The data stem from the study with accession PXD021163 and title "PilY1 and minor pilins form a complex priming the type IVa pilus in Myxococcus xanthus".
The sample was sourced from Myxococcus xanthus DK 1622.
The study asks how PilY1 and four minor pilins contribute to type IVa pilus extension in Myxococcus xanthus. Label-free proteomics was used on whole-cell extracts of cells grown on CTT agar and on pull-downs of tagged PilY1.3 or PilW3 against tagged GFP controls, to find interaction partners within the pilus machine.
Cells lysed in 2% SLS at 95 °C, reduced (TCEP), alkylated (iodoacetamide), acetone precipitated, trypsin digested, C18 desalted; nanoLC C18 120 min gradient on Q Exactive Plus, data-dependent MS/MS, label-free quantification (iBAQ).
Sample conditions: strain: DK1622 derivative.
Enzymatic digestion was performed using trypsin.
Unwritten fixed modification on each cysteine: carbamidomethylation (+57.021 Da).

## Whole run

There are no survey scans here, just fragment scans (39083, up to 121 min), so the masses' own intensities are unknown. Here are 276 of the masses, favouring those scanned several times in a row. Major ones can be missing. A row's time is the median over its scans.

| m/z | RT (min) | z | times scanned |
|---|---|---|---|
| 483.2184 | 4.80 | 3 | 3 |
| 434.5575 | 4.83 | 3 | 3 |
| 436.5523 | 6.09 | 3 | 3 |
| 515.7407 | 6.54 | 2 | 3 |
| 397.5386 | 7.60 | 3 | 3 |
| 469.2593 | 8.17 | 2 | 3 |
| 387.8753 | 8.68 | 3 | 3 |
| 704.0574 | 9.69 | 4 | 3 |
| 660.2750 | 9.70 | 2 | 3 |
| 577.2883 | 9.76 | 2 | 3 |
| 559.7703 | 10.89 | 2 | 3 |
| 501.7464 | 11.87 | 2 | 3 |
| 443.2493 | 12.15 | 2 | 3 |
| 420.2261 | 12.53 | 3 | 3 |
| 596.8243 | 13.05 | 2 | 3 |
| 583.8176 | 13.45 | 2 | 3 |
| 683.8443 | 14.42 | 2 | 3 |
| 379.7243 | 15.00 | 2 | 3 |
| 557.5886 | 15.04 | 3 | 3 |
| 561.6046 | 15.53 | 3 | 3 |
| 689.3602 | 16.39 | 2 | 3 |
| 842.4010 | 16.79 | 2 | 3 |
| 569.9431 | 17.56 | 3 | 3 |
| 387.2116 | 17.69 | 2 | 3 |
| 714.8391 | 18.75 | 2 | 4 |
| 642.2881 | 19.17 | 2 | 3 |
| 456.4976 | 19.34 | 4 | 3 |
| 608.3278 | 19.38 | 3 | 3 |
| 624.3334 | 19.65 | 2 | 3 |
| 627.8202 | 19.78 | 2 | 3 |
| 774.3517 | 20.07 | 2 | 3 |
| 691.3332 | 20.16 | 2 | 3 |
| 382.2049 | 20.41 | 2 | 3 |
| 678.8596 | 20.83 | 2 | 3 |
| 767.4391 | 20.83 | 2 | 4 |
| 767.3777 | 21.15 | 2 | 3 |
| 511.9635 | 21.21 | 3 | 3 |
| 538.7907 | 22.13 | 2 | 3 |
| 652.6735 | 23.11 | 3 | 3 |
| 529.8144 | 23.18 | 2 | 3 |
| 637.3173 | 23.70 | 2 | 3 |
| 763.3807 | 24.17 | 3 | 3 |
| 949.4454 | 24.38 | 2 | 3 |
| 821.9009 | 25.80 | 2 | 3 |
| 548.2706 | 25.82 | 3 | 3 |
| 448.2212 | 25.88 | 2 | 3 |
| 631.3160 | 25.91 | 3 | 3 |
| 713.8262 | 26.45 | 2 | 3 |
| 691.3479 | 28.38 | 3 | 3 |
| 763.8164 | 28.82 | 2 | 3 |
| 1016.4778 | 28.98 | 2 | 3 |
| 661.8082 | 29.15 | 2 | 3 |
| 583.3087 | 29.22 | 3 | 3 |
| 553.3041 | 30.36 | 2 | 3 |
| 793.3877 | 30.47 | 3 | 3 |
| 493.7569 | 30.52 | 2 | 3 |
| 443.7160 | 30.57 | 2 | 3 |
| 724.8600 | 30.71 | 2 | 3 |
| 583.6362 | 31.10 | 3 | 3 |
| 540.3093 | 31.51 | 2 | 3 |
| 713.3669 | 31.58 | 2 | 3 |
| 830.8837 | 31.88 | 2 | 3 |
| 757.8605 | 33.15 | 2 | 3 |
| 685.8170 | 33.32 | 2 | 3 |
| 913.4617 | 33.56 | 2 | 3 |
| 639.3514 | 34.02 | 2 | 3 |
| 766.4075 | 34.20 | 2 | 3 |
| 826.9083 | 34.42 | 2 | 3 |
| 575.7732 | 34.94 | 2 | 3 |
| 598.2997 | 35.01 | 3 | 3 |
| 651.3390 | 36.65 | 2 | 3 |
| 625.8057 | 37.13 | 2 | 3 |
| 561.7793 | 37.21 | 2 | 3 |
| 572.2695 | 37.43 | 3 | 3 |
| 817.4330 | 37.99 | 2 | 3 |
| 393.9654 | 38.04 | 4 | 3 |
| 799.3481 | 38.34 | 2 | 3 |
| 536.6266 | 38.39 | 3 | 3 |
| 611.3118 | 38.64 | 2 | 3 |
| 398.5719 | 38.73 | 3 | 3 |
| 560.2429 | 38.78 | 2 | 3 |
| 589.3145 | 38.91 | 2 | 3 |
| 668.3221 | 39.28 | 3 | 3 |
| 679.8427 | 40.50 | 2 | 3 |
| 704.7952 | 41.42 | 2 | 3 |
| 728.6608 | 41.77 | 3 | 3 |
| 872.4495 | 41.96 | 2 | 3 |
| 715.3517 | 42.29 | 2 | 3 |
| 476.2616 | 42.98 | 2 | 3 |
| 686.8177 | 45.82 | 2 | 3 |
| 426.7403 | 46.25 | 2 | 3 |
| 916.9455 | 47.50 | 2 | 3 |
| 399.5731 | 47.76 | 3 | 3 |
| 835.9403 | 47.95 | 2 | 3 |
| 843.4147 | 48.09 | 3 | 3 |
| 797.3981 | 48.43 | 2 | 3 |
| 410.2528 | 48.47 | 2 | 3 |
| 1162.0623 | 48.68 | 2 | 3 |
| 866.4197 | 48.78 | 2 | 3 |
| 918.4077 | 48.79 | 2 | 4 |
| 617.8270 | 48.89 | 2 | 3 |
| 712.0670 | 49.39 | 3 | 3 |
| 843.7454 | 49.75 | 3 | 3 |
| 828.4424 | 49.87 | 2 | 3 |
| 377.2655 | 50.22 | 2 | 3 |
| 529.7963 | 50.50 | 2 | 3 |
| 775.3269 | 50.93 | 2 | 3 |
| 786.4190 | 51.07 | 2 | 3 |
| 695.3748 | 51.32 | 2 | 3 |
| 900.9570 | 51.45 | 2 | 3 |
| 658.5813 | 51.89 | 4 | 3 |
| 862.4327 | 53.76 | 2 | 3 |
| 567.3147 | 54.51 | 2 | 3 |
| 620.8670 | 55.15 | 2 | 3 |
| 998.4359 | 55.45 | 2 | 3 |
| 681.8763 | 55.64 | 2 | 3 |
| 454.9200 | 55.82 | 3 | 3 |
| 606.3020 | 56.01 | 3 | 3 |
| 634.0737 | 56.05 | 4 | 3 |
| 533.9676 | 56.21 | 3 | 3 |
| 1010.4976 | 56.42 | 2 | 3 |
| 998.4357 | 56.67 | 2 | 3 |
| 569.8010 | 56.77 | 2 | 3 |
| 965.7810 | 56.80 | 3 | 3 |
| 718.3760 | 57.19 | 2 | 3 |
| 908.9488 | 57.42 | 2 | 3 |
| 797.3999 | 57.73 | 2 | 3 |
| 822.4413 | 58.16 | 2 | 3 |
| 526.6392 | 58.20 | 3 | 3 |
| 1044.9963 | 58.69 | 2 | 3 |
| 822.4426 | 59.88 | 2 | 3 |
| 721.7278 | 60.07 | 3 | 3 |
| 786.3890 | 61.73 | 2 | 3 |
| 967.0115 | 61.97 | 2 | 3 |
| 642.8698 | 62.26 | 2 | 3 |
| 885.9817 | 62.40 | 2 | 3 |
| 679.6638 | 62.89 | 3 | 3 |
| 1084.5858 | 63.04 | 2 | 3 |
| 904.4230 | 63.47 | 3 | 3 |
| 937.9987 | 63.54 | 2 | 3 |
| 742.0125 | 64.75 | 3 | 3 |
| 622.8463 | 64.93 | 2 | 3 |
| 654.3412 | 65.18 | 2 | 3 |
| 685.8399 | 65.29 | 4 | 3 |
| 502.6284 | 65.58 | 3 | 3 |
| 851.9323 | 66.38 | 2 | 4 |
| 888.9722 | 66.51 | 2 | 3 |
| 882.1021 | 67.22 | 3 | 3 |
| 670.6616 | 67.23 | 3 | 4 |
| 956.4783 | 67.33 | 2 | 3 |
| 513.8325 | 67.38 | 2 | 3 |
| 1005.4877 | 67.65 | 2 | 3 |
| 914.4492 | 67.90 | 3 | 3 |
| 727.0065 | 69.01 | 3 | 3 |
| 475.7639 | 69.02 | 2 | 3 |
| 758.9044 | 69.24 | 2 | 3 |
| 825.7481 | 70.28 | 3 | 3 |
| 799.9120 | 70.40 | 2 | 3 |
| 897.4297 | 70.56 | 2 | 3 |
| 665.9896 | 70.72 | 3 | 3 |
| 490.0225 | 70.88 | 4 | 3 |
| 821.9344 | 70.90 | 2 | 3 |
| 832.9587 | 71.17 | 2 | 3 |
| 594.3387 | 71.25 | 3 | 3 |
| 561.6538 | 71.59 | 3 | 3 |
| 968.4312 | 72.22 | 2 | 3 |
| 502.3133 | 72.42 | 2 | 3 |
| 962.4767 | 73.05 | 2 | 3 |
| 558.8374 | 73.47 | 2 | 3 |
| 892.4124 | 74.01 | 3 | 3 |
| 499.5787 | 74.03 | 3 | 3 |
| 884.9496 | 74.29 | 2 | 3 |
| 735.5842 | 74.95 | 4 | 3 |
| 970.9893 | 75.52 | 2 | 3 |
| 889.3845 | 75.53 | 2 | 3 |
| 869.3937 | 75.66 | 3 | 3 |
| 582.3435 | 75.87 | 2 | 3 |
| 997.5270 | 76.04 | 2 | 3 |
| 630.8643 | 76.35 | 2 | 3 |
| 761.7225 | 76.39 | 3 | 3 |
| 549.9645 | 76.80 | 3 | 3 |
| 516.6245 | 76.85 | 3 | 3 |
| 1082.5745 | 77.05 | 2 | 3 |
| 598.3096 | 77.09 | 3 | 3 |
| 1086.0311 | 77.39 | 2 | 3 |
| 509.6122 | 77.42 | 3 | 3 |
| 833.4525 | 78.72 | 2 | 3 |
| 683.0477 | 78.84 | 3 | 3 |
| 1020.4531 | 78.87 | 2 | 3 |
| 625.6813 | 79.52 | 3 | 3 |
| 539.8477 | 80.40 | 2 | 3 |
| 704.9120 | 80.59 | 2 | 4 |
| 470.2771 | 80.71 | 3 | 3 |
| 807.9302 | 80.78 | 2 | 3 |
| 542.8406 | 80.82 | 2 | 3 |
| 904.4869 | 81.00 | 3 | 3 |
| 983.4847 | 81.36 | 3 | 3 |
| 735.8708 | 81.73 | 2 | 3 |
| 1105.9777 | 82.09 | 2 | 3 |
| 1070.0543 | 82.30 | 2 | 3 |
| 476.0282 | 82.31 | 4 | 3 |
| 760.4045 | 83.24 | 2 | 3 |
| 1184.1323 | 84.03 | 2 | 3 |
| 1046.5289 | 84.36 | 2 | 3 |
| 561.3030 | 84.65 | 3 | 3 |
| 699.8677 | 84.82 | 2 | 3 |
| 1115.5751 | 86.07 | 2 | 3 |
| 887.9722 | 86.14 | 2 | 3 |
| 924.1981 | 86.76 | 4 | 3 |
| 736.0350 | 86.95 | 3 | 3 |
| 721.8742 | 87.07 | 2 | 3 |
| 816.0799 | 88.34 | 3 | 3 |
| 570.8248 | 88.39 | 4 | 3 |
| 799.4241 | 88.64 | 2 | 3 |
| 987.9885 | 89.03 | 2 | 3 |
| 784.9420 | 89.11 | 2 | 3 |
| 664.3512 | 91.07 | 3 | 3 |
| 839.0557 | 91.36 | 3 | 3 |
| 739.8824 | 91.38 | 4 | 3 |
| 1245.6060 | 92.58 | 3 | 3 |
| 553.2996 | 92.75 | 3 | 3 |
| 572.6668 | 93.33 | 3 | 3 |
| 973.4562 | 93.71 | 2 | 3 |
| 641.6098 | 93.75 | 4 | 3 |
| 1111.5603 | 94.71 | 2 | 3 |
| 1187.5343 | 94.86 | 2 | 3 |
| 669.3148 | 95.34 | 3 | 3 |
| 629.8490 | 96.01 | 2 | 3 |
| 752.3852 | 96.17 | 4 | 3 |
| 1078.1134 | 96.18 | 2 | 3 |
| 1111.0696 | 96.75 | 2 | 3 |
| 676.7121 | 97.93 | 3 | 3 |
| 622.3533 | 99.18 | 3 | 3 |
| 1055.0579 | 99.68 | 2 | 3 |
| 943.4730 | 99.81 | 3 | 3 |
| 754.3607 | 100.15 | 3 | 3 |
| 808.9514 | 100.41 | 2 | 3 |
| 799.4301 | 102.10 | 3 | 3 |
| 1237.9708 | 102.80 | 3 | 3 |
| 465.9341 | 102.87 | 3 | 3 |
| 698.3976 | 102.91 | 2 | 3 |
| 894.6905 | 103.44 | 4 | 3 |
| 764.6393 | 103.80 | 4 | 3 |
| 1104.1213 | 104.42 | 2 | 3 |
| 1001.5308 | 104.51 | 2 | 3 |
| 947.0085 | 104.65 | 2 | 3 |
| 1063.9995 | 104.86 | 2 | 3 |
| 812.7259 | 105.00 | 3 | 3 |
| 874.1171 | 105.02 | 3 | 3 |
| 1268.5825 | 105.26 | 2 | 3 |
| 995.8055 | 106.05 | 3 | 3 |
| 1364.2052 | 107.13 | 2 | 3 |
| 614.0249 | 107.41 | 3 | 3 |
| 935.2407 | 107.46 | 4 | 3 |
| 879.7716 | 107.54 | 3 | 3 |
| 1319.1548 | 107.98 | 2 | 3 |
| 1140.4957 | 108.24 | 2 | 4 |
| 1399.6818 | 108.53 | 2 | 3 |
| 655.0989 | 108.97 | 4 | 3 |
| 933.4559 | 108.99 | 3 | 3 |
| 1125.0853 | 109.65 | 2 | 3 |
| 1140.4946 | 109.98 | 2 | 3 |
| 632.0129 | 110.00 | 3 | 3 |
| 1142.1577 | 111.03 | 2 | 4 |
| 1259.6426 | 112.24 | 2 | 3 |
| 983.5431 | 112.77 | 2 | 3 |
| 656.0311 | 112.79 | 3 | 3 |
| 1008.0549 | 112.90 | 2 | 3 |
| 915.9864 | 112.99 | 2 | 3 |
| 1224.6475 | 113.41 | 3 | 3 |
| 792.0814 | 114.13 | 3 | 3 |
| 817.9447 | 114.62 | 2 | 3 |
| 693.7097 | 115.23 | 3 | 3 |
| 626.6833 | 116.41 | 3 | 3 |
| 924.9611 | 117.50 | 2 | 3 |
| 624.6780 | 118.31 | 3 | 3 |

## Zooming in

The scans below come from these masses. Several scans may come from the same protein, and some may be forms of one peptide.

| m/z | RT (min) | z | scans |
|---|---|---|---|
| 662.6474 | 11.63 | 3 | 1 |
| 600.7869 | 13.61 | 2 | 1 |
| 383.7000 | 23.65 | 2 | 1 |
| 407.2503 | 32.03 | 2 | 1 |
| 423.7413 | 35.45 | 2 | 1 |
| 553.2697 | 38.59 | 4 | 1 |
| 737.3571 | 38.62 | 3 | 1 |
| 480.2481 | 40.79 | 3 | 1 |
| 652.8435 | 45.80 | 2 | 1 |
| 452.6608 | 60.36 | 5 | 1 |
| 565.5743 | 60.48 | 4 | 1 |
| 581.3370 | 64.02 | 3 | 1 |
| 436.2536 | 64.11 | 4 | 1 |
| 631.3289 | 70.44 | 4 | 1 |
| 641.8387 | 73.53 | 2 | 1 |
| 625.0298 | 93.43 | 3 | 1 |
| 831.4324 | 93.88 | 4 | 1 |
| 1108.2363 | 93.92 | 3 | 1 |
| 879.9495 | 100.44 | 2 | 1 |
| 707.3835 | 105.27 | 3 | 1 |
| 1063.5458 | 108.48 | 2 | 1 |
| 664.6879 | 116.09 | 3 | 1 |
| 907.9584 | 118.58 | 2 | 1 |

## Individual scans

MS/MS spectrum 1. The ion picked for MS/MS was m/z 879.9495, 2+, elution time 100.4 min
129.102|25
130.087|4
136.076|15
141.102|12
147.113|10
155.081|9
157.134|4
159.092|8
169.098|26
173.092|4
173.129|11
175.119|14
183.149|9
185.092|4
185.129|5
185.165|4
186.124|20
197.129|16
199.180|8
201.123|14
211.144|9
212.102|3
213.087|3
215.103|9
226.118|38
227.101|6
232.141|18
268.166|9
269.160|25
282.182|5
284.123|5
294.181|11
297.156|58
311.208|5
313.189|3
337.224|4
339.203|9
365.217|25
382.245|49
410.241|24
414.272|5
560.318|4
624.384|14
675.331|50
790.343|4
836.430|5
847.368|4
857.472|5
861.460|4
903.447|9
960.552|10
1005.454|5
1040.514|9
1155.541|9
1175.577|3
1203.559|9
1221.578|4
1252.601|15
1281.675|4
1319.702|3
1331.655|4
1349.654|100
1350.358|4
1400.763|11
Identified fragments: 147.113 -> y1 +K; 560.318 -> y5; 836.430 -> y7 +FE; 1040.514 -> y9 +GF; 1155.541 -> y10 +D; 1252.601 -> y11 +P; 1349.654 -> y12 +P; 675.331 -> y12(2+); 226.118 -> b3 +AGP; 297.156 -> b4 +A; 410.241 -> b5 +L; 129.102 -> y1-H2O; 130.087 -> y1-NH3; 269.160 -> a4; 382.245 -> a5; 141.102 -> int(PA-CO); 155.081 -> int(GP); 157.134 -> int(AL-CO); 169.098 -> int(PA); 183.149 -> int(LP-CO); 185.092 -> int(PD-CO); 185.129 -> int(AL); 211.144 -> int(LP); 213.087 -> int(PD); 282.182 -> int(PAL); 339.203 -> int(GPAL); 159.092 -> imm. W
Best candidate: AGPALPPDGFFEGWGLK [very high, 98%]
Protein: Desaturase (MXAN_2696, Q1D8W0)

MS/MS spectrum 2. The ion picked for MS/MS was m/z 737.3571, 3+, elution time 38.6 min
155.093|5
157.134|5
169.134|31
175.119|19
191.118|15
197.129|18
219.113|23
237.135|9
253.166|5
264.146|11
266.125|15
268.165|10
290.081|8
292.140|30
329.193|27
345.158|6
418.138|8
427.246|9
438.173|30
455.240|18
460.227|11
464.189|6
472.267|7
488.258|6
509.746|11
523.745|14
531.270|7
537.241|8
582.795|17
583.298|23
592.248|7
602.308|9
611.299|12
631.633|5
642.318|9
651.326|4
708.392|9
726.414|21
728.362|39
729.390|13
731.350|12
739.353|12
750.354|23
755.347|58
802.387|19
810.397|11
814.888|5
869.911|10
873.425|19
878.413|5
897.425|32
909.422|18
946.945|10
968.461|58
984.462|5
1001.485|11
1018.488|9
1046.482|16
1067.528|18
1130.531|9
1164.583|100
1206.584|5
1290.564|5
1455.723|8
Identified fragments: 175.119 -> y1 +R; 611.299 -> y5; 739.353 -> y6 +Q; 810.397 -> y7 +A; 897.425 -> y8 +S; 968.461 -> y9 +A; 1067.528 -> y10 +V; 1164.583 -> y11 +P; 582.795 -> y11(2+); 651.326 -> y12(2+) +H; 1455.723 -> y14 +PG; 728.362 -> y14(2+); 878.413 -> y17(2+) +QGD; 946.945 -> y18(2+) +H; 631.633 -> y18(3+); 219.113 -> b2 +AF; 455.240 -> b4 +VH; 583.298 -> b5 +Q; 755.347 -> b7 +GD; 909.422 -> b9 +PG; 1046.482 -> b10 +H; 523.745 -> b10(2+); 642.318 -> y12-H2O(2+); 869.911 -> y17-NH3(2+); 191.118 -> a2; 427.246 -> a4; 1018.488 -> a10; 731.350 -> precursor-H2O(3+); 169.134 -> int(PV-CO); 197.129 -> int(PV); 237.135 -> int(VH); 266.125 -> int(HQ); 268.165 -> int(PVA); 292.140 -> int(PGH); 438.173 -> int(HQGD)
Best candidate: AFVHQGDPGHPVASAQGTFMR [very high, 99%]
Protein: Thioesterase family domain protein (MXAN_0073, Q1DG67)
Looks chimeric with: ALCEQAAEAAMPGR, 2+, precursor 737.84. Ions: 329.193 -> y3; 345.158 -> b3; 531.270 -> y5; 602.308 -> y6; 802.387 -> y8; 873.425 -> y9; 1001.485 -> y10; 1130.531 -> y11; 1290.564 -> y12

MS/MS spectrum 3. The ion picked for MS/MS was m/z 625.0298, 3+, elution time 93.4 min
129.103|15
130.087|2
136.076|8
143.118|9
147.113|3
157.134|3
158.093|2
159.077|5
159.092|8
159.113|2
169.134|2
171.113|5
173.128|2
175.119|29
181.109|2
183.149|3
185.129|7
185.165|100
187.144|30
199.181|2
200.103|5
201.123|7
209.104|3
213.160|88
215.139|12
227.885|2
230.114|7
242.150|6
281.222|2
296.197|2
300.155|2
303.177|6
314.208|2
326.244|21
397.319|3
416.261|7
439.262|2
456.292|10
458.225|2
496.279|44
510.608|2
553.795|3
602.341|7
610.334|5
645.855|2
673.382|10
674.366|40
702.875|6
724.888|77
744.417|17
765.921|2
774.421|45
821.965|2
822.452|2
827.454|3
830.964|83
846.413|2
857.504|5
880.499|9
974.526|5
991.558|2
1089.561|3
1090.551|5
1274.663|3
Identified fragments: 175.119 -> y1 +R; 456.292 -> y4 +PLA; 991.558 -> y8; 496.279 -> y8(2+); 553.795 -> y9(2+) +D; 610.334 -> y10(2+) +L; 645.855 -> y11(2+) +A; 674.366 -> y12(2+) +G; 724.888 -> y13(2+) +T; 774.421 -> y14(2+) +V; 830.964 -> y15(2+) +L; 880.499 -> y16(2+) +V; 213.160 -> b2 +IV; 326.244 -> b3 +L; 158.093 -> y1-NH3; 827.454 -> y7-NH3; 974.526 -> y8-NH3; 1089.561 -> y9-NH3; 821.965 -> y15-H2O(2+); 822.452 -> y15-NH3(2+); 185.165 -> a2; 157.134 -> int(AL-CO); 159.077 -> int(TG); 173.128 -> int(VT-CO); 185.129 -> int(AL); 201.123 -> int(VT); 230.114 -> int(TGA); 242.150 -> int(GAL); 296.197 -> int(LVT-H2O); 300.155 -> int(ALD); 314.208 -> int(LVT)
Best candidate: IVLVTGALDFTMRPLAR [very high, 99%]
Protein: HAD-superfamily subfamily IB hydrolase, TIGR01490 (MXAN_1530, Q1DC41)

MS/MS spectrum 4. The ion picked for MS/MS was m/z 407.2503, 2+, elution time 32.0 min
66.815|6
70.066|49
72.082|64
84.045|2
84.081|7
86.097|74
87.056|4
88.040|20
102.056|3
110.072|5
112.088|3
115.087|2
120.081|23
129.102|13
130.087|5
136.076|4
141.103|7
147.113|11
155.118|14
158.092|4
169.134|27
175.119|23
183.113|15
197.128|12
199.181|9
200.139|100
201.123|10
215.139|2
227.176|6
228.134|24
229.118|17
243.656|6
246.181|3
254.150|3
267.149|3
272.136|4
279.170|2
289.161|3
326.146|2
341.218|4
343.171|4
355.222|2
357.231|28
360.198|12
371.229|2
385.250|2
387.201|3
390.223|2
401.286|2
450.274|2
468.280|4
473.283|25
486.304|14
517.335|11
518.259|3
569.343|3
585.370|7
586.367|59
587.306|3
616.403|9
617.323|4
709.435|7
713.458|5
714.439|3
Identified fragments: 175.119 -> y1 +R; 289.161 -> y2 +N; 360.198 -> y3 +A; 473.283 -> y4 +L; 586.367 -> y5 +L; 228.134 -> b2 +NI; 341.218 -> b3 +L; 158.092 -> y1-NH3; 272.136 -> y2-NH3; 343.171 -> y3-NH3; 569.343 -> y5-NH3; 87.056 -> a1; 200.139 -> a2; 199.181 -> int(IL-CO); 227.176 -> int(IL); 86.097 -> imm. L/I; 112.088 -> imm. R-NH3
Best candidate: NILLANR [very high, 99%]
Protein: Desaturase (MXAN_2696, Q1D8W0)

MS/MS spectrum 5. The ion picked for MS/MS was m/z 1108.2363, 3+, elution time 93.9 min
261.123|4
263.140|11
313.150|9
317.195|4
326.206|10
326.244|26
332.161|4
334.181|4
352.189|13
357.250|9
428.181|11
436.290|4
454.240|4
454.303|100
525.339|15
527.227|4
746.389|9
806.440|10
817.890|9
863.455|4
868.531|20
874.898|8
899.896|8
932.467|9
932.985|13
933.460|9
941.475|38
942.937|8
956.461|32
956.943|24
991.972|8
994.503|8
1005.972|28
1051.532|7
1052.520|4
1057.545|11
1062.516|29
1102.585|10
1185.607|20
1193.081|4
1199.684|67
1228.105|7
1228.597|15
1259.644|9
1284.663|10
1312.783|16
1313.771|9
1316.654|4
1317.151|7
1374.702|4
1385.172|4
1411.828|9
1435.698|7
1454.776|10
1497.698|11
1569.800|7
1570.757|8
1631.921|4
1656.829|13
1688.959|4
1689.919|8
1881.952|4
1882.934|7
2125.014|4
Identified fragments: 357.250 -> y3 +PLK; 454.303 -> y4 +P; 525.339 -> y5 +A; 868.531 -> y8 +PFV; 1199.684 -> y11 +PYA; 1312.783 -> y12 +L; 1411.828 -> y13 +V; 1631.921 -> y15 +GY; 1688.959 -> y16 +G; 1316.654 -> y25(2+); 1385.172 -> y26(2+) +H; 326.244 -> b3 +VLL; 806.440 -> b7; 863.455 -> b8 +G; 994.503 -> b9 +M; 1051.532 -> b10 +G; 1497.698 -> b14; 817.890 -> b15(2+) +H; 874.898 -> b17(2+) +GG; 1005.972 -> b19(2+) +YV; 1062.516 -> b20(2+) +L; 1228.105 -> b23(2+) +PYA; 436.290 -> y4-H2O; 261.123 -> int(PY); 263.140 -> int(YV); 332.161 -> int(PYA); 1228.597 -> b23(2+)+i; 1317.151 -> y25(2+)+i
Best candidate: VLLVEHDGMGPGYEHGGYVLPYAPFVAPPLK [very high, 99%]
Protein: Desaturase (MXAN_2696, Q1D8W0)

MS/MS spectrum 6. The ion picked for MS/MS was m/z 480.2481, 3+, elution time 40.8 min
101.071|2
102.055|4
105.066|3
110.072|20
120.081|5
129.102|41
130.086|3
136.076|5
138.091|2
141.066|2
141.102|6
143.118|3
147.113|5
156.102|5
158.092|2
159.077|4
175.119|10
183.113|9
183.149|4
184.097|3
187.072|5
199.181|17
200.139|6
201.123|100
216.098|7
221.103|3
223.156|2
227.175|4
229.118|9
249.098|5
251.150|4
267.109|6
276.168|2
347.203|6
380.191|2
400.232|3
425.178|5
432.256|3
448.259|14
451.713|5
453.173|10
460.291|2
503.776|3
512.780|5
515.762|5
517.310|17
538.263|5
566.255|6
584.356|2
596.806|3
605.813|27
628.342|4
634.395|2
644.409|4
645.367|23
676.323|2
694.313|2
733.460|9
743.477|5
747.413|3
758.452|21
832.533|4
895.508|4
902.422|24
Identified fragments: 175.119 -> y1 +R; 276.168 -> y2 +T; 347.203 -> y3 +A; 460.291 -> y4 +L; 517.310 -> y5 +G; 645.367 -> y6 +Q; 758.452 -> y7 +L; 895.508 -> y8 +H; 448.259 -> y8(2+); 512.780 -> y9(2+) +E; 605.813 -> y11(2+) +GE; 229.118 -> b2 +DL; 158.092 -> y1-NH3; 628.342 -> y6-NH3; 503.776 -> y9-H2O(2+); 596.806 -> y11-H2O(2+); 201.123 -> a2; 159.077 -> int(GE-CO); 187.072 -> int(GE); 223.156 -> int(HL-CO); 249.098 -> int(EH-H2O); 251.150 -> int(HL); 267.109 -> int(EH); 380.191 -> int(EHL); 453.173 -> int(GEEH); 101.071 -> imm. Q; 102.055 -> imm. E; 110.072 -> imm. H
Best candidate: DLGEEHLQGLATR [very high, 99%]
Protein: Desaturase (MXAN_2696, Q1D8W0)

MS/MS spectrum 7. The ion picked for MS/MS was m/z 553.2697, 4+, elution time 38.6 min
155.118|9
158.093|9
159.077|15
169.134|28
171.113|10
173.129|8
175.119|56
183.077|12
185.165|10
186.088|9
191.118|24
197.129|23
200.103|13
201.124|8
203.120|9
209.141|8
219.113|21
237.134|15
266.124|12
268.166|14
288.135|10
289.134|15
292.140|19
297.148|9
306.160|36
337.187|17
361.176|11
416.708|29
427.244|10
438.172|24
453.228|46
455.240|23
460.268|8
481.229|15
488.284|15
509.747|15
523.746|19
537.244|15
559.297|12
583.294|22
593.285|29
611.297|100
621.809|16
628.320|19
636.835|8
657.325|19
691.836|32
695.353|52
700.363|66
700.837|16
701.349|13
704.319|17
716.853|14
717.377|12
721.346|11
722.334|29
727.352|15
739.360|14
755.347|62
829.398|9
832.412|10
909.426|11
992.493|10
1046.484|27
The same neutral mass as scan 2, at another charge and at about the same time. Shared peaks include scan 2's b5, b7, b9, b10, b10(2+), y1, y5 and y6.
Identified fragments: 175.119 -> y1 +R; 306.160 -> y2 +M; 453.228 -> y3 +F; 611.297 -> y5 +GT; 739.360 -> y6 +Q; 219.113 -> b2 +AF; 455.240 -> b4 +VH; 583.294 -> b5 +Q; 755.347 -> b7 +GD; 909.426 -> b9 +PG; 1046.484 -> b10 +H; 523.746 -> b10(2+); 621.809 -> b12(2+) +PV; 657.325 -> b13(2+) +A; 700.837 -> b14(2+) +S; 158.093 -> y1-NH3; 289.134 -> y2-NH3; 537.244 -> y4-NH3; 593.285 -> y5-H2O; 297.148 -> y5-H2O(2+); 721.346 -> y6-H2O; 722.334 -> y6-NH3; 361.176 -> y6-H2O(2+); 691.836 -> b14-H2O(2+); 727.352 -> b15-H2O(2+); 191.118 -> a2; 427.244 -> a4; 159.077 -> int(AS); 169.134 -> int(PV-CO); 171.113 -> int(VA); 186.088 -> int(QG); 197.129 -> int(PV); 200.103 -> int(AQ); 209.141 -> int(VH-CO); 237.134 -> int(VH); 266.124 -> int(HQ); 268.166 -> int(PVA); 292.140 -> int(PGH); 438.172 -> int(HQGD); 559.297 -> int(PGHPVA)
Best candidate: AFVHQGDPGHPVASAQGTFMR [very high, 99%]
Protein: Thioesterase family domain protein (MXAN_0073, Q1DG67)

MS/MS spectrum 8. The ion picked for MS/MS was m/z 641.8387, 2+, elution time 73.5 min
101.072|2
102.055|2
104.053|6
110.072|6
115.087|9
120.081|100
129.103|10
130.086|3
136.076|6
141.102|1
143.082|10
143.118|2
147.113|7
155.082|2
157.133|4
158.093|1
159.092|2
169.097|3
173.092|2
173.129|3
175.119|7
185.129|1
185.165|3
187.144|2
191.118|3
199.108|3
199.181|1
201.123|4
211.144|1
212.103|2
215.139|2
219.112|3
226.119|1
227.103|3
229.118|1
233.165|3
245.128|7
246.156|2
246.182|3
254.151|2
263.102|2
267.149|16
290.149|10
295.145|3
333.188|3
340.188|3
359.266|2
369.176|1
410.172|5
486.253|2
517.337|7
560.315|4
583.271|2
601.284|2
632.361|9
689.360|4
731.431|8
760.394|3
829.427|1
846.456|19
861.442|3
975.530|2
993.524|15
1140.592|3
Identified fragments: 147.113 -> y1 +K; 246.182 -> y2 +V; 359.266 -> y3 +L; 517.337 -> y5 +GT; 632.361 -> y6 +D; 731.431 -> y7 +V; 846.456 -> y8 +D; 993.524 -> y9 +F; 1140.592 -> y10 +F; 143.082 -> b2 +AA; 290.149 -> b3 +F; 129.103 -> y1-H2O; 130.086 -> y1-NH3; 829.427 -> y8-NH3; 115.087 -> a2; 187.144 -> int(TL-CO); 191.118 -> int(AF-CO); 215.139 -> int(TL); 219.112 -> int(AF); 263.102 -> int(FD); 267.149 -> int(FF-CO); 295.145 -> int(FF); 410.172 -> int(FFD); 120.081 -> imm. F
Best candidate: AAFFDVDGTLVK [very high, 99%]
Protein: HAD-superfamily subfamily IB hydrolase, TIGR01490 (MXAN_1530, Q1DC41)

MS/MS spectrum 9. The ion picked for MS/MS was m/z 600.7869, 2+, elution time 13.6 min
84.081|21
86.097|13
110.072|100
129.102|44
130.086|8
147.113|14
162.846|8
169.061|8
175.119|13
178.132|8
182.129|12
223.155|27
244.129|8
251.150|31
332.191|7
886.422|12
Identified fragments: 147.113 -> y1 +K; 332.191 -> y3 +AN; 251.150 -> b2 +HL; 129.102 -> y1-H2O; 130.086 -> y1-NH3; 244.129 -> y2-NH3; 886.422 -> y9-CH4SO; 223.155 -> a2; 84.081 -> imm. K-NH3; 86.097 -> imm. L/I; 110.072 -> imm. H
Best candidate: HLGADDM(ox)IANK [high, 90%]
Protein: HAD-superfamily subfamily IB hydrolase, TIGR01490 (MXAN_1530, Q1DC41)

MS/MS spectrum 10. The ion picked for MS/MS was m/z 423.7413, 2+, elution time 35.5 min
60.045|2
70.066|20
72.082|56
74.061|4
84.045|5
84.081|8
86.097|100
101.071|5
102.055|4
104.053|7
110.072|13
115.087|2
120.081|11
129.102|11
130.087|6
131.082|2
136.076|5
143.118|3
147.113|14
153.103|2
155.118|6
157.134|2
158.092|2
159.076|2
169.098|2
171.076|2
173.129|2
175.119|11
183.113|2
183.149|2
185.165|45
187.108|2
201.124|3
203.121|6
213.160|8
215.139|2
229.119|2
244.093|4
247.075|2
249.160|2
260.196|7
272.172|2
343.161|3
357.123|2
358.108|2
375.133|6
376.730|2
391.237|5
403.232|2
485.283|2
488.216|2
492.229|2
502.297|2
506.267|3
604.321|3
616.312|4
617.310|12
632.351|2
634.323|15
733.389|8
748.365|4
Identified fragments: 147.113 -> y1 +K; 260.196 -> y2 +L; 391.237 -> y3 +M; 506.267 -> y4 +D; 634.323 -> y5 +Q; 733.389 -> y6 +V; 213.160 -> b2 +LV; 129.102 -> y1-H2O; 130.087 -> y1-NH3; 616.312 -> y5-H2O; 185.165 -> a2; 244.093 -> int(QD); 247.075 -> int(DM); 343.161 -> int(VQD); 375.133 -> int(QDM); 488.216 -> int(QDML); 72.082 -> imm. V; 84.045 -> imm. Q-NH3; 84.081 -> imm. K-NH3; 86.097 -> imm. L/I; 101.071 -> imm. Q; 104.053 -> imm. M
Best candidate: LVQDMLK [very high, 99%]
Protein: Desaturase (MXAN_2696, Q1D8W0)

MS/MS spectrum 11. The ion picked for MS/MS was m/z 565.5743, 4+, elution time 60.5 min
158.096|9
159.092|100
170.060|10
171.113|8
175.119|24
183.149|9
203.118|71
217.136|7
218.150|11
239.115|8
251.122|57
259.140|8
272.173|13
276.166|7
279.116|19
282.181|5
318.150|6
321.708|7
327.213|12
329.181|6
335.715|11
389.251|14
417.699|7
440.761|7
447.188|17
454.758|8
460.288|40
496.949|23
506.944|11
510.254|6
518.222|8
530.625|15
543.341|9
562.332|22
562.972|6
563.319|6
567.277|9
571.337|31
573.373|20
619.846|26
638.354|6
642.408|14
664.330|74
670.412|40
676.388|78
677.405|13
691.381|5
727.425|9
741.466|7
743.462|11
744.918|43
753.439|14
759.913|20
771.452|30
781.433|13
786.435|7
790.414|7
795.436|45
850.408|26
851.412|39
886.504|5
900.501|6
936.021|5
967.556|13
Identified fragments: 175.119 -> y1 +R; 276.166 -> y2 +T; 389.251 -> y3 +L; 460.288 -> y4 +A; 573.373 -> y5 +L; 335.715 -> y6(2+) +P; 741.466 -> y7 +A; 967.556 -> y9 +PE; 562.332 -> y10(2+) +R; 619.846 -> y11(2+) +D; 676.388 -> y12(2+) +L; 744.918 -> y13(2+) +H; 496.949 -> y13(3+); 171.113 -> b2 +GL; 327.213 -> b3 +R; 571.337 -> b5 +PF; 771.452 -> b7 +VT; 454.758 -> b8(2+) +H; 759.913 -> b13(2+); 506.944 -> b13(3+); 795.436 -> b14(2+) +A; 530.625 -> b14(3+); 562.972 -> b15(3+) +P; 900.501 -> b16(2+) +L; 936.021 -> b17(2+) +A; 259.140 -> y2-NH3; 753.439 -> b7-H2O; 638.354 -> b11-NH3(2+); 543.341 -> a5; 743.462 -> a7; 239.115 -> int(TH); 282.181 -> int(APL)
Best candidate: GLRPFVTHLDRPEAPLALTR [very high, 99%]
Protein: Desaturase (MXAN_2696, Q1D8W0)
Looks chimeric with: FMWPGYEAK, 2+, precursor 564.76. Ions: 218.150 -> y2; 279.116 -> b2; 510.254 -> y4; 567.277 -> y5; 664.330 -> y6; 850.408 -> y7

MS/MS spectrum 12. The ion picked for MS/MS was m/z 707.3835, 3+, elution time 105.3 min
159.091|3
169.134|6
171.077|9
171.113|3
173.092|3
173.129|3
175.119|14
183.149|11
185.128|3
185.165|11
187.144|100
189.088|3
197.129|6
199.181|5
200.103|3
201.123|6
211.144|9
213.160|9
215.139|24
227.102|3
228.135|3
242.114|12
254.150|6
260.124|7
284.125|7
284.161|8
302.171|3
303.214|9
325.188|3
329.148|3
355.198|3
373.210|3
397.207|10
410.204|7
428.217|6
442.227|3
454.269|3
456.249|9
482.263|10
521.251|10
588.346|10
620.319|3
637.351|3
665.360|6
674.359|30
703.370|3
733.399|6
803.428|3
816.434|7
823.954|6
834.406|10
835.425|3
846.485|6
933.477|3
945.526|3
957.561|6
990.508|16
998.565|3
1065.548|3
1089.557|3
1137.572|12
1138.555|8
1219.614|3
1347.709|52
Identified fragments: 303.214 -> y2 +RK; 588.346 -> y5 +AVD; 703.370 -> y6 +D; 834.406 -> y7 +M; 933.477 -> y8 +V; 990.508 -> y9 +G; 1137.572 -> y10 +F; 1347.709 -> y12 +PL; 823.954 -> y15(2+) +LSV; 215.139 -> b2 +TL; 302.171 -> b3 +S; 674.359 -> b7; 665.360 -> y12-H2O(2+); 197.129 -> b2-H2O; 284.161 -> b3-H2O; 456.249 -> b5-H2O; 187.144 -> a2; 171.077 -> int(ST-H2O); 171.113 -> int(AV); 173.092 -> int(TA); 173.129 -> int(LS-CO); 183.149 -> int(PL-CO); 185.128 -> int(AL); 189.088 -> int(ST); 201.123 -> int(LS); 211.144 -> int(PL); 242.114 -> int(STA-H2O); 260.124 -> int(STA); 373.210 -> int(LSTA)
Best candidate: TLSTALSVPLFGVMDAVDRK [very high, 98%]
Protein: HAD-superfamily subfamily IB hydrolase, TIGR01490 (MXAN_1530, Q1DC41)

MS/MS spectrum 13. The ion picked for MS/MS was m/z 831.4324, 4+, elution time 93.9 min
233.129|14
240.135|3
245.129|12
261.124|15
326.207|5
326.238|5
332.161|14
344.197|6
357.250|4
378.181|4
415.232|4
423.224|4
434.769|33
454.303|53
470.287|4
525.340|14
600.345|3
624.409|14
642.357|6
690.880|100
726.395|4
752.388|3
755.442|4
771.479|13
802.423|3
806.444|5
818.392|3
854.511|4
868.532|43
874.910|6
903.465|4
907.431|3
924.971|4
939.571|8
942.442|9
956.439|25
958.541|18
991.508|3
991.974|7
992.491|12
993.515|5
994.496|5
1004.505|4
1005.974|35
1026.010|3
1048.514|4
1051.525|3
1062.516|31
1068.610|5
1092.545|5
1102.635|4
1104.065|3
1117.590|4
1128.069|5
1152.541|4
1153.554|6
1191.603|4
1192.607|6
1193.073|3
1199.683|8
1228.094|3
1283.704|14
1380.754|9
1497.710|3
Same neutral mass as scan 5, in a different charge state and at about the same time. Shared peaks include scan 5's b19(2+), b20(2+), b23(2+), y3, y4, y5, y8 and y11.
Identified fragments: 357.250 -> y3 +PLK; 454.303 -> y4 +P; 525.340 -> y5 +A; 624.409 -> y6 +V; 771.479 -> y7 +F; 868.532 -> y8 +P; 434.769 -> y8(2+); 939.571 -> y9 +A; 470.287 -> y9(2+); 1102.635 -> y10 +Y; 1199.683 -> y11 +P; 600.345 -> y11(2+); 806.444 -> b7; 994.496 -> b9 +GM; 1051.525 -> b10 +G; 1497.710 -> b14; 874.910 -> b17(2+) +HGG; 956.439 -> b18(2+) +Y; 1005.974 -> b19(2+) +V; 1062.516 -> b20(2+) +L; 1228.094 -> b23(2+) +PYA; 233.129 -> int(PY-CO); 245.129 -> int(PF); 261.124 -> int(PY); 332.161 -> int(PYA); 344.197 -> int(PFV); 415.232 -> int(APFV)
Best candidate: VLLVEHDGMGPGYEHGGYVLPYAPFVAPPLK [very high, 99%]
Protein: Desaturase (MXAN_2696, Q1D8W0)

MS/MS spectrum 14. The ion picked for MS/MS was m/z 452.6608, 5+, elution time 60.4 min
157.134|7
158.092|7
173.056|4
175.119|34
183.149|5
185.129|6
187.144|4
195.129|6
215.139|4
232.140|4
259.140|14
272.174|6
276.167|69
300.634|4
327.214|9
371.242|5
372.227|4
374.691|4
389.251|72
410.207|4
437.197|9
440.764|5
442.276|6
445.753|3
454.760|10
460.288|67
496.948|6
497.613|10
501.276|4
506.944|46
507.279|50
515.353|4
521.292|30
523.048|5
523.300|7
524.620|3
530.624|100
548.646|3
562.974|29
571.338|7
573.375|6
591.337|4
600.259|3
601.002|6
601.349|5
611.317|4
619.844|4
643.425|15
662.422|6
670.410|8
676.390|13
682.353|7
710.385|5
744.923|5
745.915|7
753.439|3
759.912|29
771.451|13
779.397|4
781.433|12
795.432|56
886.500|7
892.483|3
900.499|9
The same neutral mass as scan 11, at another charge and at about the same time. The peaks in common include scan 11's y2, y3, y4, y5, y11(2+), y12(2+), y13(2+) and y13(3+).
Identified fragments: 175.119 -> y1 +R; 276.167 -> y2 +T; 389.251 -> y3 +L; 195.129 -> y3(2+); 460.288 -> y4 +A; 573.375 -> y5 +L; 619.844 -> y11(2+); 676.390 -> y12(2+) +L; 744.923 -> y13(2+) +H; 496.948 -> y13(3+); 327.214 -> b3 +GLR; 571.338 -> b5 +PF; 670.410 -> b6 +V; 771.451 -> b7 +T; 454.760 -> b8(2+) +H; 759.912 -> b13(2+); 506.944 -> b13(3+); 795.432 -> b14(2+) +A; 530.624 -> b14(3+); 562.974 -> b15(3+) +P; 900.499 -> b16(2+) +L; 158.092 -> y1-NH3; 259.140 -> y2-NH3; 371.242 -> y3-H2O; 372.227 -> y3-NH3; 442.276 -> y4-H2O; 753.439 -> b7-H2O; 445.753 -> b8-H2O(2+); 157.134 -> int(LA-CO); 185.129 -> int(LA); 187.144 -> int(LT-CO); 215.139 -> int(LT); 507.279 -> b13(3+)+i
Best candidate: GLRPFVTHLDRPEAPLALTR [very high, 99%]
Protein: Desaturase (MXAN_2696, Q1D8W0)

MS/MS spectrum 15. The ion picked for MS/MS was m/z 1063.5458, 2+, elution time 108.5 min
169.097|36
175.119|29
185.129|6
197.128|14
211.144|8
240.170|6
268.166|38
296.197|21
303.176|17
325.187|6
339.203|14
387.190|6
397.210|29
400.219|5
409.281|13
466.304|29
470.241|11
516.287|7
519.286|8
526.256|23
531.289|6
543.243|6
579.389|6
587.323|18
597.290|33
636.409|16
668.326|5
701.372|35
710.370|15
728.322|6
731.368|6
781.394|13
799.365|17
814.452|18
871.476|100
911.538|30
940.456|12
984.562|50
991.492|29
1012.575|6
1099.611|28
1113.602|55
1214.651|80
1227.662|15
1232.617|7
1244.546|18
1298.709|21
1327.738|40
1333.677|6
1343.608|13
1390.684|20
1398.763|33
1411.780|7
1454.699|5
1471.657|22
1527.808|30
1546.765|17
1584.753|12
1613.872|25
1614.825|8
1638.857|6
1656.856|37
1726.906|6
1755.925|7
Identified fragments: 175.119 -> y1 +R; 303.176 -> y2 +Q; 516.287 -> y4 +NV; 587.323 -> y5 +A; 701.372 -> y6 +N; 814.452 -> y7 +L; 871.476 -> y8 +G; 984.562 -> y9 +L; 1113.602 -> y10 +E; 1214.651 -> y11 +T; 1327.738 -> y12 +L; 1398.763 -> y13 +A; 1527.808 -> y14 +E; 1656.856 -> y15 +E; 1755.925 -> y16 +V; 470.241 -> b5; 728.322 -> b7 +EE; 799.365 -> b8 +A; 1638.857 -> y15-H2O; 169.097 -> int(PA); 185.129 -> int(AL); 268.166 -> int(PAV); 397.210 -> int(PAVE); 597.290 -> int(PAVEEA)
Best candidate: AMPAVEEALTELGLNANVQR [very high, 99%]
Protein: Desaturase (MXAN_2696, Q1D8W0)

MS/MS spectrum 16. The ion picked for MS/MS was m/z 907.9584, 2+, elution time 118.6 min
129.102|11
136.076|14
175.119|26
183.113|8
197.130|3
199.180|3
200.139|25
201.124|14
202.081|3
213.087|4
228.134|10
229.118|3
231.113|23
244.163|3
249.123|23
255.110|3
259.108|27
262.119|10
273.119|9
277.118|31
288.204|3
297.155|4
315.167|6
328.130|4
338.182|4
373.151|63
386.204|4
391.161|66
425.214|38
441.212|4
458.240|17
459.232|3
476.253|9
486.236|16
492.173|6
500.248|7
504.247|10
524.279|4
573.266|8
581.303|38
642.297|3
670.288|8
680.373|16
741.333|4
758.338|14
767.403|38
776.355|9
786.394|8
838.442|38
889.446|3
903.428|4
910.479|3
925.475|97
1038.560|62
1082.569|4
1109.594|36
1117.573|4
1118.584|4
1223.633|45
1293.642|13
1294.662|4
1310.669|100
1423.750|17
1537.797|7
Identified fragments: -
Best candidate: unassigned

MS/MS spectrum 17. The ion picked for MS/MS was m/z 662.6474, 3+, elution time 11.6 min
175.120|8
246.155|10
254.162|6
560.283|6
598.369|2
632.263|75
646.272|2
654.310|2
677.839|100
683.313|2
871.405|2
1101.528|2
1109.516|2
Identified fragments: 175.120 -> y1 +R; 246.155 -> y2 +A; 1101.528 -> y10; 677.839 -> y12(2+) +PR; 632.263 -> b6; 254.162 -> int(PR)
Best candidate: GSSERDPRPEQVSGEEAR [low, 60%]
Protein: Uncharacterized protein (MXAN_2343, Q1D9W0), if the peptide is right

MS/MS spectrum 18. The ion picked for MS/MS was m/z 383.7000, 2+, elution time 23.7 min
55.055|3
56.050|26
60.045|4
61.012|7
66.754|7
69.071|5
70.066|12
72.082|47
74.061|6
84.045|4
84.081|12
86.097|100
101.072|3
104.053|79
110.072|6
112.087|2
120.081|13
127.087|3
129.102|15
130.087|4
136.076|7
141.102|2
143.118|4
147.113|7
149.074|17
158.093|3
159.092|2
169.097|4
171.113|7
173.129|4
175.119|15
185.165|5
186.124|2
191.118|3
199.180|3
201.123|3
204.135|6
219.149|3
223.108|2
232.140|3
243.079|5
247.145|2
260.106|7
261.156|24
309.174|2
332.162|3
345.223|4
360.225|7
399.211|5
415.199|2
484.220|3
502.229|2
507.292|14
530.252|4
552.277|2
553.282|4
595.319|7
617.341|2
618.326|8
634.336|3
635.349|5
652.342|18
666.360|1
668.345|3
Identified fragments: 147.113 -> y1 +K; 204.135 -> y2 +G; 261.156 -> y3 +G; 360.225 -> y4 +V; 507.292 -> y5 +F; 635.349 -> y6 +Q; 260.106 -> b2 +MQ; 129.102 -> y1-H2O; 130.087 -> y1-NH3; 186.124 -> y2-H2O; 618.326 -> y6-NH3; 243.079 -> b2-NH3; 72.082 -> imm. V; 84.045 -> imm. Q-NH3; 84.081 -> imm. K-NH3; 101.072 -> imm. Q; 104.053 -> imm. M; 120.081 -> imm. F
Best candidate: MQFVGGK [very high, 99%]
Protein: HAD-superfamily subfamily IB hydrolase, TIGR01490 (MXAN_1530, Q1DC41)

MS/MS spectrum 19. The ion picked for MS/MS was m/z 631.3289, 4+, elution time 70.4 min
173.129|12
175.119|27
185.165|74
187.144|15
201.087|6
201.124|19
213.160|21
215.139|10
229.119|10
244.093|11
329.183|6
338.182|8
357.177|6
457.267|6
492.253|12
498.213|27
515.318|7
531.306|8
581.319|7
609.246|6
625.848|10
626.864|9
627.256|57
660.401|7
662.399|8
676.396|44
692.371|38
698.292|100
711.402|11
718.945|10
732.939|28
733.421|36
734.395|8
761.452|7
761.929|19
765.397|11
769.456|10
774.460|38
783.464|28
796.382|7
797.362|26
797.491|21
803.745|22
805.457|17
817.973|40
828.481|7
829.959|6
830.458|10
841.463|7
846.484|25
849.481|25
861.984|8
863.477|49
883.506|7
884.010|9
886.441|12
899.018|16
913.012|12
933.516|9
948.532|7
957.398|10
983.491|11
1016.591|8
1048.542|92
Identified fragments: 175.119 -> y1 +R; 338.182 -> y2 +Y; 498.213 -> y3 +C; 627.256 -> y4 +E; 698.292 -> y5 +A; 797.362 -> y6 +V; 957.398 -> y7 +C; 765.397 -> y19(3+); 803.745 -> y20(3+) +D; 229.119 -> b2 +ID; 626.864 -> b11(2+); 676.396 -> b12(2+) +V; 732.939 -> b13(2+) +L; 783.464 -> b14(2+) +T; 863.477 -> b15(2+) +C; 913.012 -> b16(2+) +V; 948.532 -> b17(2+) +A; 609.246 -> y4-H2O; 774.460 -> b14-H2O(2+); 201.124 -> a2; 187.144 -> int(LT-CO); 201.087 -> int(AE); 215.139 -> int(LT)
Best candidate: IDYLRPARPGIVLTCVAECYR [very high, 99%]
Protein: Thioesterase family domain protein (MXAN_0073, Q1DG67)
Looks chimeric with: VIDGAIGAEFLR, 2+, precursor 630.85. Ions: 213.160 -> b2; 692.371 -> y6; 805.457 -> y7; 933.516 -> y9; 1048.542 -> y10

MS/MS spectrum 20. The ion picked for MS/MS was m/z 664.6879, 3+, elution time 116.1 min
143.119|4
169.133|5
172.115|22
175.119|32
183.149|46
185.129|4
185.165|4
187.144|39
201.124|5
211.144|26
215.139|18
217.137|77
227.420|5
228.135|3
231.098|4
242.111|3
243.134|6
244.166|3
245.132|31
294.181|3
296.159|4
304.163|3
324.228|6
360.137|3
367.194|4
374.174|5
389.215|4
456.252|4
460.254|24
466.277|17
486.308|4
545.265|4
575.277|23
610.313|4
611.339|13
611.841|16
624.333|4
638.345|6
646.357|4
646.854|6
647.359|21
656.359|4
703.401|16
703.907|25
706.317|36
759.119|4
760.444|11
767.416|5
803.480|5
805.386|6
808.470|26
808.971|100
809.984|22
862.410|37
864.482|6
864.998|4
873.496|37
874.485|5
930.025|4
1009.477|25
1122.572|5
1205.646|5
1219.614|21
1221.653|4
Compared with scan 12, this peptide measures about 128.09 Da lighter. The peaks in common include that scan's b2. Moved by the same mass: that scan's y5 to 460.254 (y4 here), y6 to 575.277 (y5 here), y7 to 706.317 (y6 here), y8 to 805.386 (y7 here), y9 to 862.410 (y8 here).
Identified fragments: 175.119 -> y1 +R; 389.215 -> y3 +VD; 460.254 -> y4 +A; 575.277 -> y5 +D; 706.317 -> y6 +M; 805.386 -> y7 +V; 862.410 -> y8 +G; 1009.477 -> y9 +F; 1122.572 -> y10 +L; 1219.614 -> y11 +P; 610.313 -> y11(2+); 215.139 -> b2 +TL; 656.359 -> b7-H2O; 187.144 -> a2; 304.163 -> int(FGV)
Best candidate: TLSTALSVPLFGVMDAVDR [very high, 99%]
Protein: HAD-superfamily subfamily IB hydrolase, TIGR01490 (MXAN_1530, Q1DC41)

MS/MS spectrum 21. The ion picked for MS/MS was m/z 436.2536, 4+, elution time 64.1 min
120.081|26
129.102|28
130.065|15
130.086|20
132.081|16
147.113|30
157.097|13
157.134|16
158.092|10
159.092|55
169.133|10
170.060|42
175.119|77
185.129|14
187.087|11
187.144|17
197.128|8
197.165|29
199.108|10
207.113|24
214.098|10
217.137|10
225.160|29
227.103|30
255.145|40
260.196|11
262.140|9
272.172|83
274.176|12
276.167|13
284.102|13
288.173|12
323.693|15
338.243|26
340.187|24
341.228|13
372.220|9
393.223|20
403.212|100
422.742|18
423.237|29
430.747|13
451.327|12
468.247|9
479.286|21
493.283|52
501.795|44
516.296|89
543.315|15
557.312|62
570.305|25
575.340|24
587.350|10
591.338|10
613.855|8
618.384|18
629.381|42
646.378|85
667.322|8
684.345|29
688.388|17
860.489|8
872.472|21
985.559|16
Identified fragments: 175.119 -> y1 +R; 272.172 -> y2 +P; 403.212 -> y3 +M; 516.296 -> y4 +L; 629.381 -> y5 +L; 185.129 -> b2 +AL; 341.228 -> b3 +R; 575.340 -> b5 +PH; 288.173 -> b5(2+); 646.378 -> b6 +A; 323.693 -> b6(2+); 372.220 -> b7(2+) +P; 872.472 -> b8 +E; 985.559 -> b9 +L; 493.283 -> b9(2+); 557.312 -> b10(2+) +Q; 613.855 -> b11(2+) +L; 158.092 -> y1-NH3; 255.145 -> y2-NH3; 157.134 -> a2; 618.384 -> a6; 199.108 -> int(PE-CO); 227.103 -> int(PE); 340.187 -> int(PEL); 468.247 -> int(PELQ)
Best candidate: ALRPHAPELQLLMPR [very high, 99%]
Protein: Desaturase (MXAN_2696, Q1D8W0)

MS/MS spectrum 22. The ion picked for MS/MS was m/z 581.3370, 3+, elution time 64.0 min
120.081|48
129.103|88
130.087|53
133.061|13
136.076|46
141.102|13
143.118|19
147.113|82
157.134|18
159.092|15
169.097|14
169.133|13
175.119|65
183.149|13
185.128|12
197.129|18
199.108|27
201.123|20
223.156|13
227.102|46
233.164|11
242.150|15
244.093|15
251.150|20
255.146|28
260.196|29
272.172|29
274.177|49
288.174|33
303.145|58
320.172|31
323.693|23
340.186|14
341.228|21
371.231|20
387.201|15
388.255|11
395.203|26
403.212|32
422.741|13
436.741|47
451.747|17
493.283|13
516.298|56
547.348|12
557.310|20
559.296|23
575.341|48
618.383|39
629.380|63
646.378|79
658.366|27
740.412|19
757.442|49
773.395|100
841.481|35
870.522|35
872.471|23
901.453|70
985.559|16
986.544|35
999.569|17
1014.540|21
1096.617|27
The same neutral mass as scan 21, at another charge and at about the same time. Recurring here: scan 21's b9, b9(2+), b10(2+), y1, y2, y3, y4 and y5.
Identified fragments: 175.119 -> y1 +R; 272.172 -> y2 +P; 403.212 -> y3 +M; 516.298 -> y4 +L; 629.380 -> y5 +L; 757.442 -> y6 +Q; 870.522 -> y7 +L; 999.569 -> y8 +E; 1096.617 -> y9 +P; 185.128 -> b2 +AL; 341.228 -> b3 +R; 575.341 -> b5 +PH; 288.174 -> b5(2+); 646.378 -> b6 +A; 323.693 -> b6(2+); 872.471 -> b8 +PE; 436.741 -> b8(2+); 985.559 -> b9 +L; 493.283 -> b9(2+); 557.310 -> b10(2+) +Q; 255.146 -> y2-NH3; 740.412 -> y6-NH3; 157.134 -> a2; 547.348 -> a5; 618.383 -> a6; 340.186 -> int(PEL)
Best candidate: ALRPHAPELQLLMPR [very high, 99%]
Protein: Desaturase (MXAN_2696, Q1D8W0)

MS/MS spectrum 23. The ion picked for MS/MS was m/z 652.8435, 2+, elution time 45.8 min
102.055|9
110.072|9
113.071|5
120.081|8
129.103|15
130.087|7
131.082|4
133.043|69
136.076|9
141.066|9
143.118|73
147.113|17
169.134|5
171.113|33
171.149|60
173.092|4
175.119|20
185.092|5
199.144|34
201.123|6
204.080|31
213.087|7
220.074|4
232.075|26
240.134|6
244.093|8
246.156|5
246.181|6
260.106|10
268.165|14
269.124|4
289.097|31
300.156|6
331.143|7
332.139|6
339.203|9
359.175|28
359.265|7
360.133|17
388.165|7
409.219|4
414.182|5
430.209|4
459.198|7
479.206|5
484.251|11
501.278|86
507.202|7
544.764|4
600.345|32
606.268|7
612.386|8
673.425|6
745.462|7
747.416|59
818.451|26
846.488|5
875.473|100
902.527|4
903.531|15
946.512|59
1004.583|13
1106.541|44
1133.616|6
Identified fragments: 175.119 -> y1 +R; 246.156 -> y2 +A; 501.278 -> y5 +PAS; 600.345 -> y6 +V; 747.416 -> y7 +F; 818.451 -> y8 +A; 875.473 -> y9 +G; 946.512 -> y10 +A; 1106.541 -> y11 +C; 199.144 -> b2 +VV; 359.175 -> b3 +C; 430.209 -> b4 +A; 484.251 -> y5-NH3; 544.764 -> y11-H2O(2+); 171.149 -> a2; 204.080 -> int(CA-CO); 232.075 -> int(CA); 260.106 -> int(VC); 268.165 -> int(VPA); 289.097 -> int(CAG); 331.143 -> int(VCA); 360.133 -> int(CAGA); 388.165 -> int(VCAG); 120.081 -> imm. F; 133.043 -> imm. C(cam)
Best candidate: VVCAGAFVPASAR [very high, 99%]
Protein: Desaturase (MXAN_2696, Q1D8W0)
Looks chimeric with: GIETGTANSILVK, 2+, precursor 651.87. Ions: 147.113 -> y1; 171.113 -> b2; 246.181 -> y2; 300.156 -> b3; 359.265 -> y3; 673.425 -> y6; 902.527 -> y9

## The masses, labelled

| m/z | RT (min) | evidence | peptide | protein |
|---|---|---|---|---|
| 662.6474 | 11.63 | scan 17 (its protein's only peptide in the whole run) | GSSERDPRPEQVSGEEAR (uncertain) | Uncharacterized protein (Q1D9W0), if the peptide is right (rests on one peptide) |
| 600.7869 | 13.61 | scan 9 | HLGADDM(ox)IANK | HAD-superfamily subfamily IB hydrolase, TIGR01490 (Q1DC41) |
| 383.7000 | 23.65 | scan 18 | MQFVGGK | HAD-superfamily subfamily IB hydrolase, TIGR01490 (Q1DC41) |
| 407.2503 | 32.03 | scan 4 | NILLANR | Desaturase (Q1D8W0) |
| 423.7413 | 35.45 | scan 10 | LVQDMLK | Desaturase (Q1D8W0) |
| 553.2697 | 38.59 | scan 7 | AFVHQGDPGHPVASAQGTFMR | Thioesterase family domain protein (Q1DG67) |
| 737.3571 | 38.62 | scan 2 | AFVHQGDPGHPVASAQGTFMR | Thioesterase family domain protein (Q1DG67) |
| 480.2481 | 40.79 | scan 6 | DLGEEHLQGLATR | Desaturase (Q1D8W0) |
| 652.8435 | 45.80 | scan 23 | VVCAGAFVPASAR | Desaturase (Q1D8W0) |
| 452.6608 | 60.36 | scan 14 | GLRPFVTHLDRPEAPLALTR | Desaturase (Q1D8W0) |
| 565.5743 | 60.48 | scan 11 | GLRPFVTHLDRPEAPLALTR | Desaturase (Q1D8W0) |
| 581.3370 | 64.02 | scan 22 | ALRPHAPELQLLMPR | Desaturase (Q1D8W0) |
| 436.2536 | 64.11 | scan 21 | ALRPHAPELQLLMPR | Desaturase (Q1D8W0) |
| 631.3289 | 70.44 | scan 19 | IDYLRPARPGIVLTCVAECYR | Thioesterase family domain protein (Q1DG67) |
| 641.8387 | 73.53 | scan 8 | AAFFDVDGTLVK | HAD-superfamily subfamily IB hydrolase, TIGR01490 (Q1DC41) |
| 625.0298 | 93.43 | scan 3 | IVLVTGALDFTMRPLAR | HAD-superfamily subfamily IB hydrolase, TIGR01490 (Q1DC41) |
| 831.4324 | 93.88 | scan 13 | VLLVEHDGMGPGYEHGGYVLPYAPFVAPPLK | Desaturase (Q1D8W0) |
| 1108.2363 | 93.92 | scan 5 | VLLVEHDGMGPGYEHGGYVLPYAPFVAPPLK | Desaturase (Q1D8W0) |
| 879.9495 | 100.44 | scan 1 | AGPALPPDGFFEGWGLK | Desaturase (Q1D8W0) |
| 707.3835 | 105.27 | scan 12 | TLSTALSVPLFGVMDAVDRK | HAD-superfamily subfamily IB hydrolase, TIGR01490 (Q1DC41) |
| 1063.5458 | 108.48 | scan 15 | AMPAVEEALTELGLNANVQR | Desaturase (Q1D8W0) |
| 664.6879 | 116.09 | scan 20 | TLSTALSVPLFGVMDAVDR | HAD-superfamily subfamily IB hydrolase, TIGR01490 (Q1DC41) |
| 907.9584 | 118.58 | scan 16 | unknown | - |

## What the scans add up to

- Scans 1, 4, 5, 6, 10, 11, 13, 14, 15, 21, 22 and 23: 9 peptides of Desaturase (MXAN_2696, Q1D8W0). These scans cover residues 61-126, 173-189, 216-235, 400-425, 486-492 and 513-519 of its 526 residues.
- Scans 2, 7 and 19: 2 peptides of Thioesterase family domain protein (MXAN_0073, Q1DG67). These scans cover residues 97-117 and 127-147 of its 150 residues.
- Scans 3, 8, 9, 12, 18 and 20: 6 peptides of HAD-superfamily subfamily IB hydrolase, TIGR01490 (MXAN_1530, Q1DC41). These scans cover residues 5-16, 40-59 and 111-145 of its 221 residues.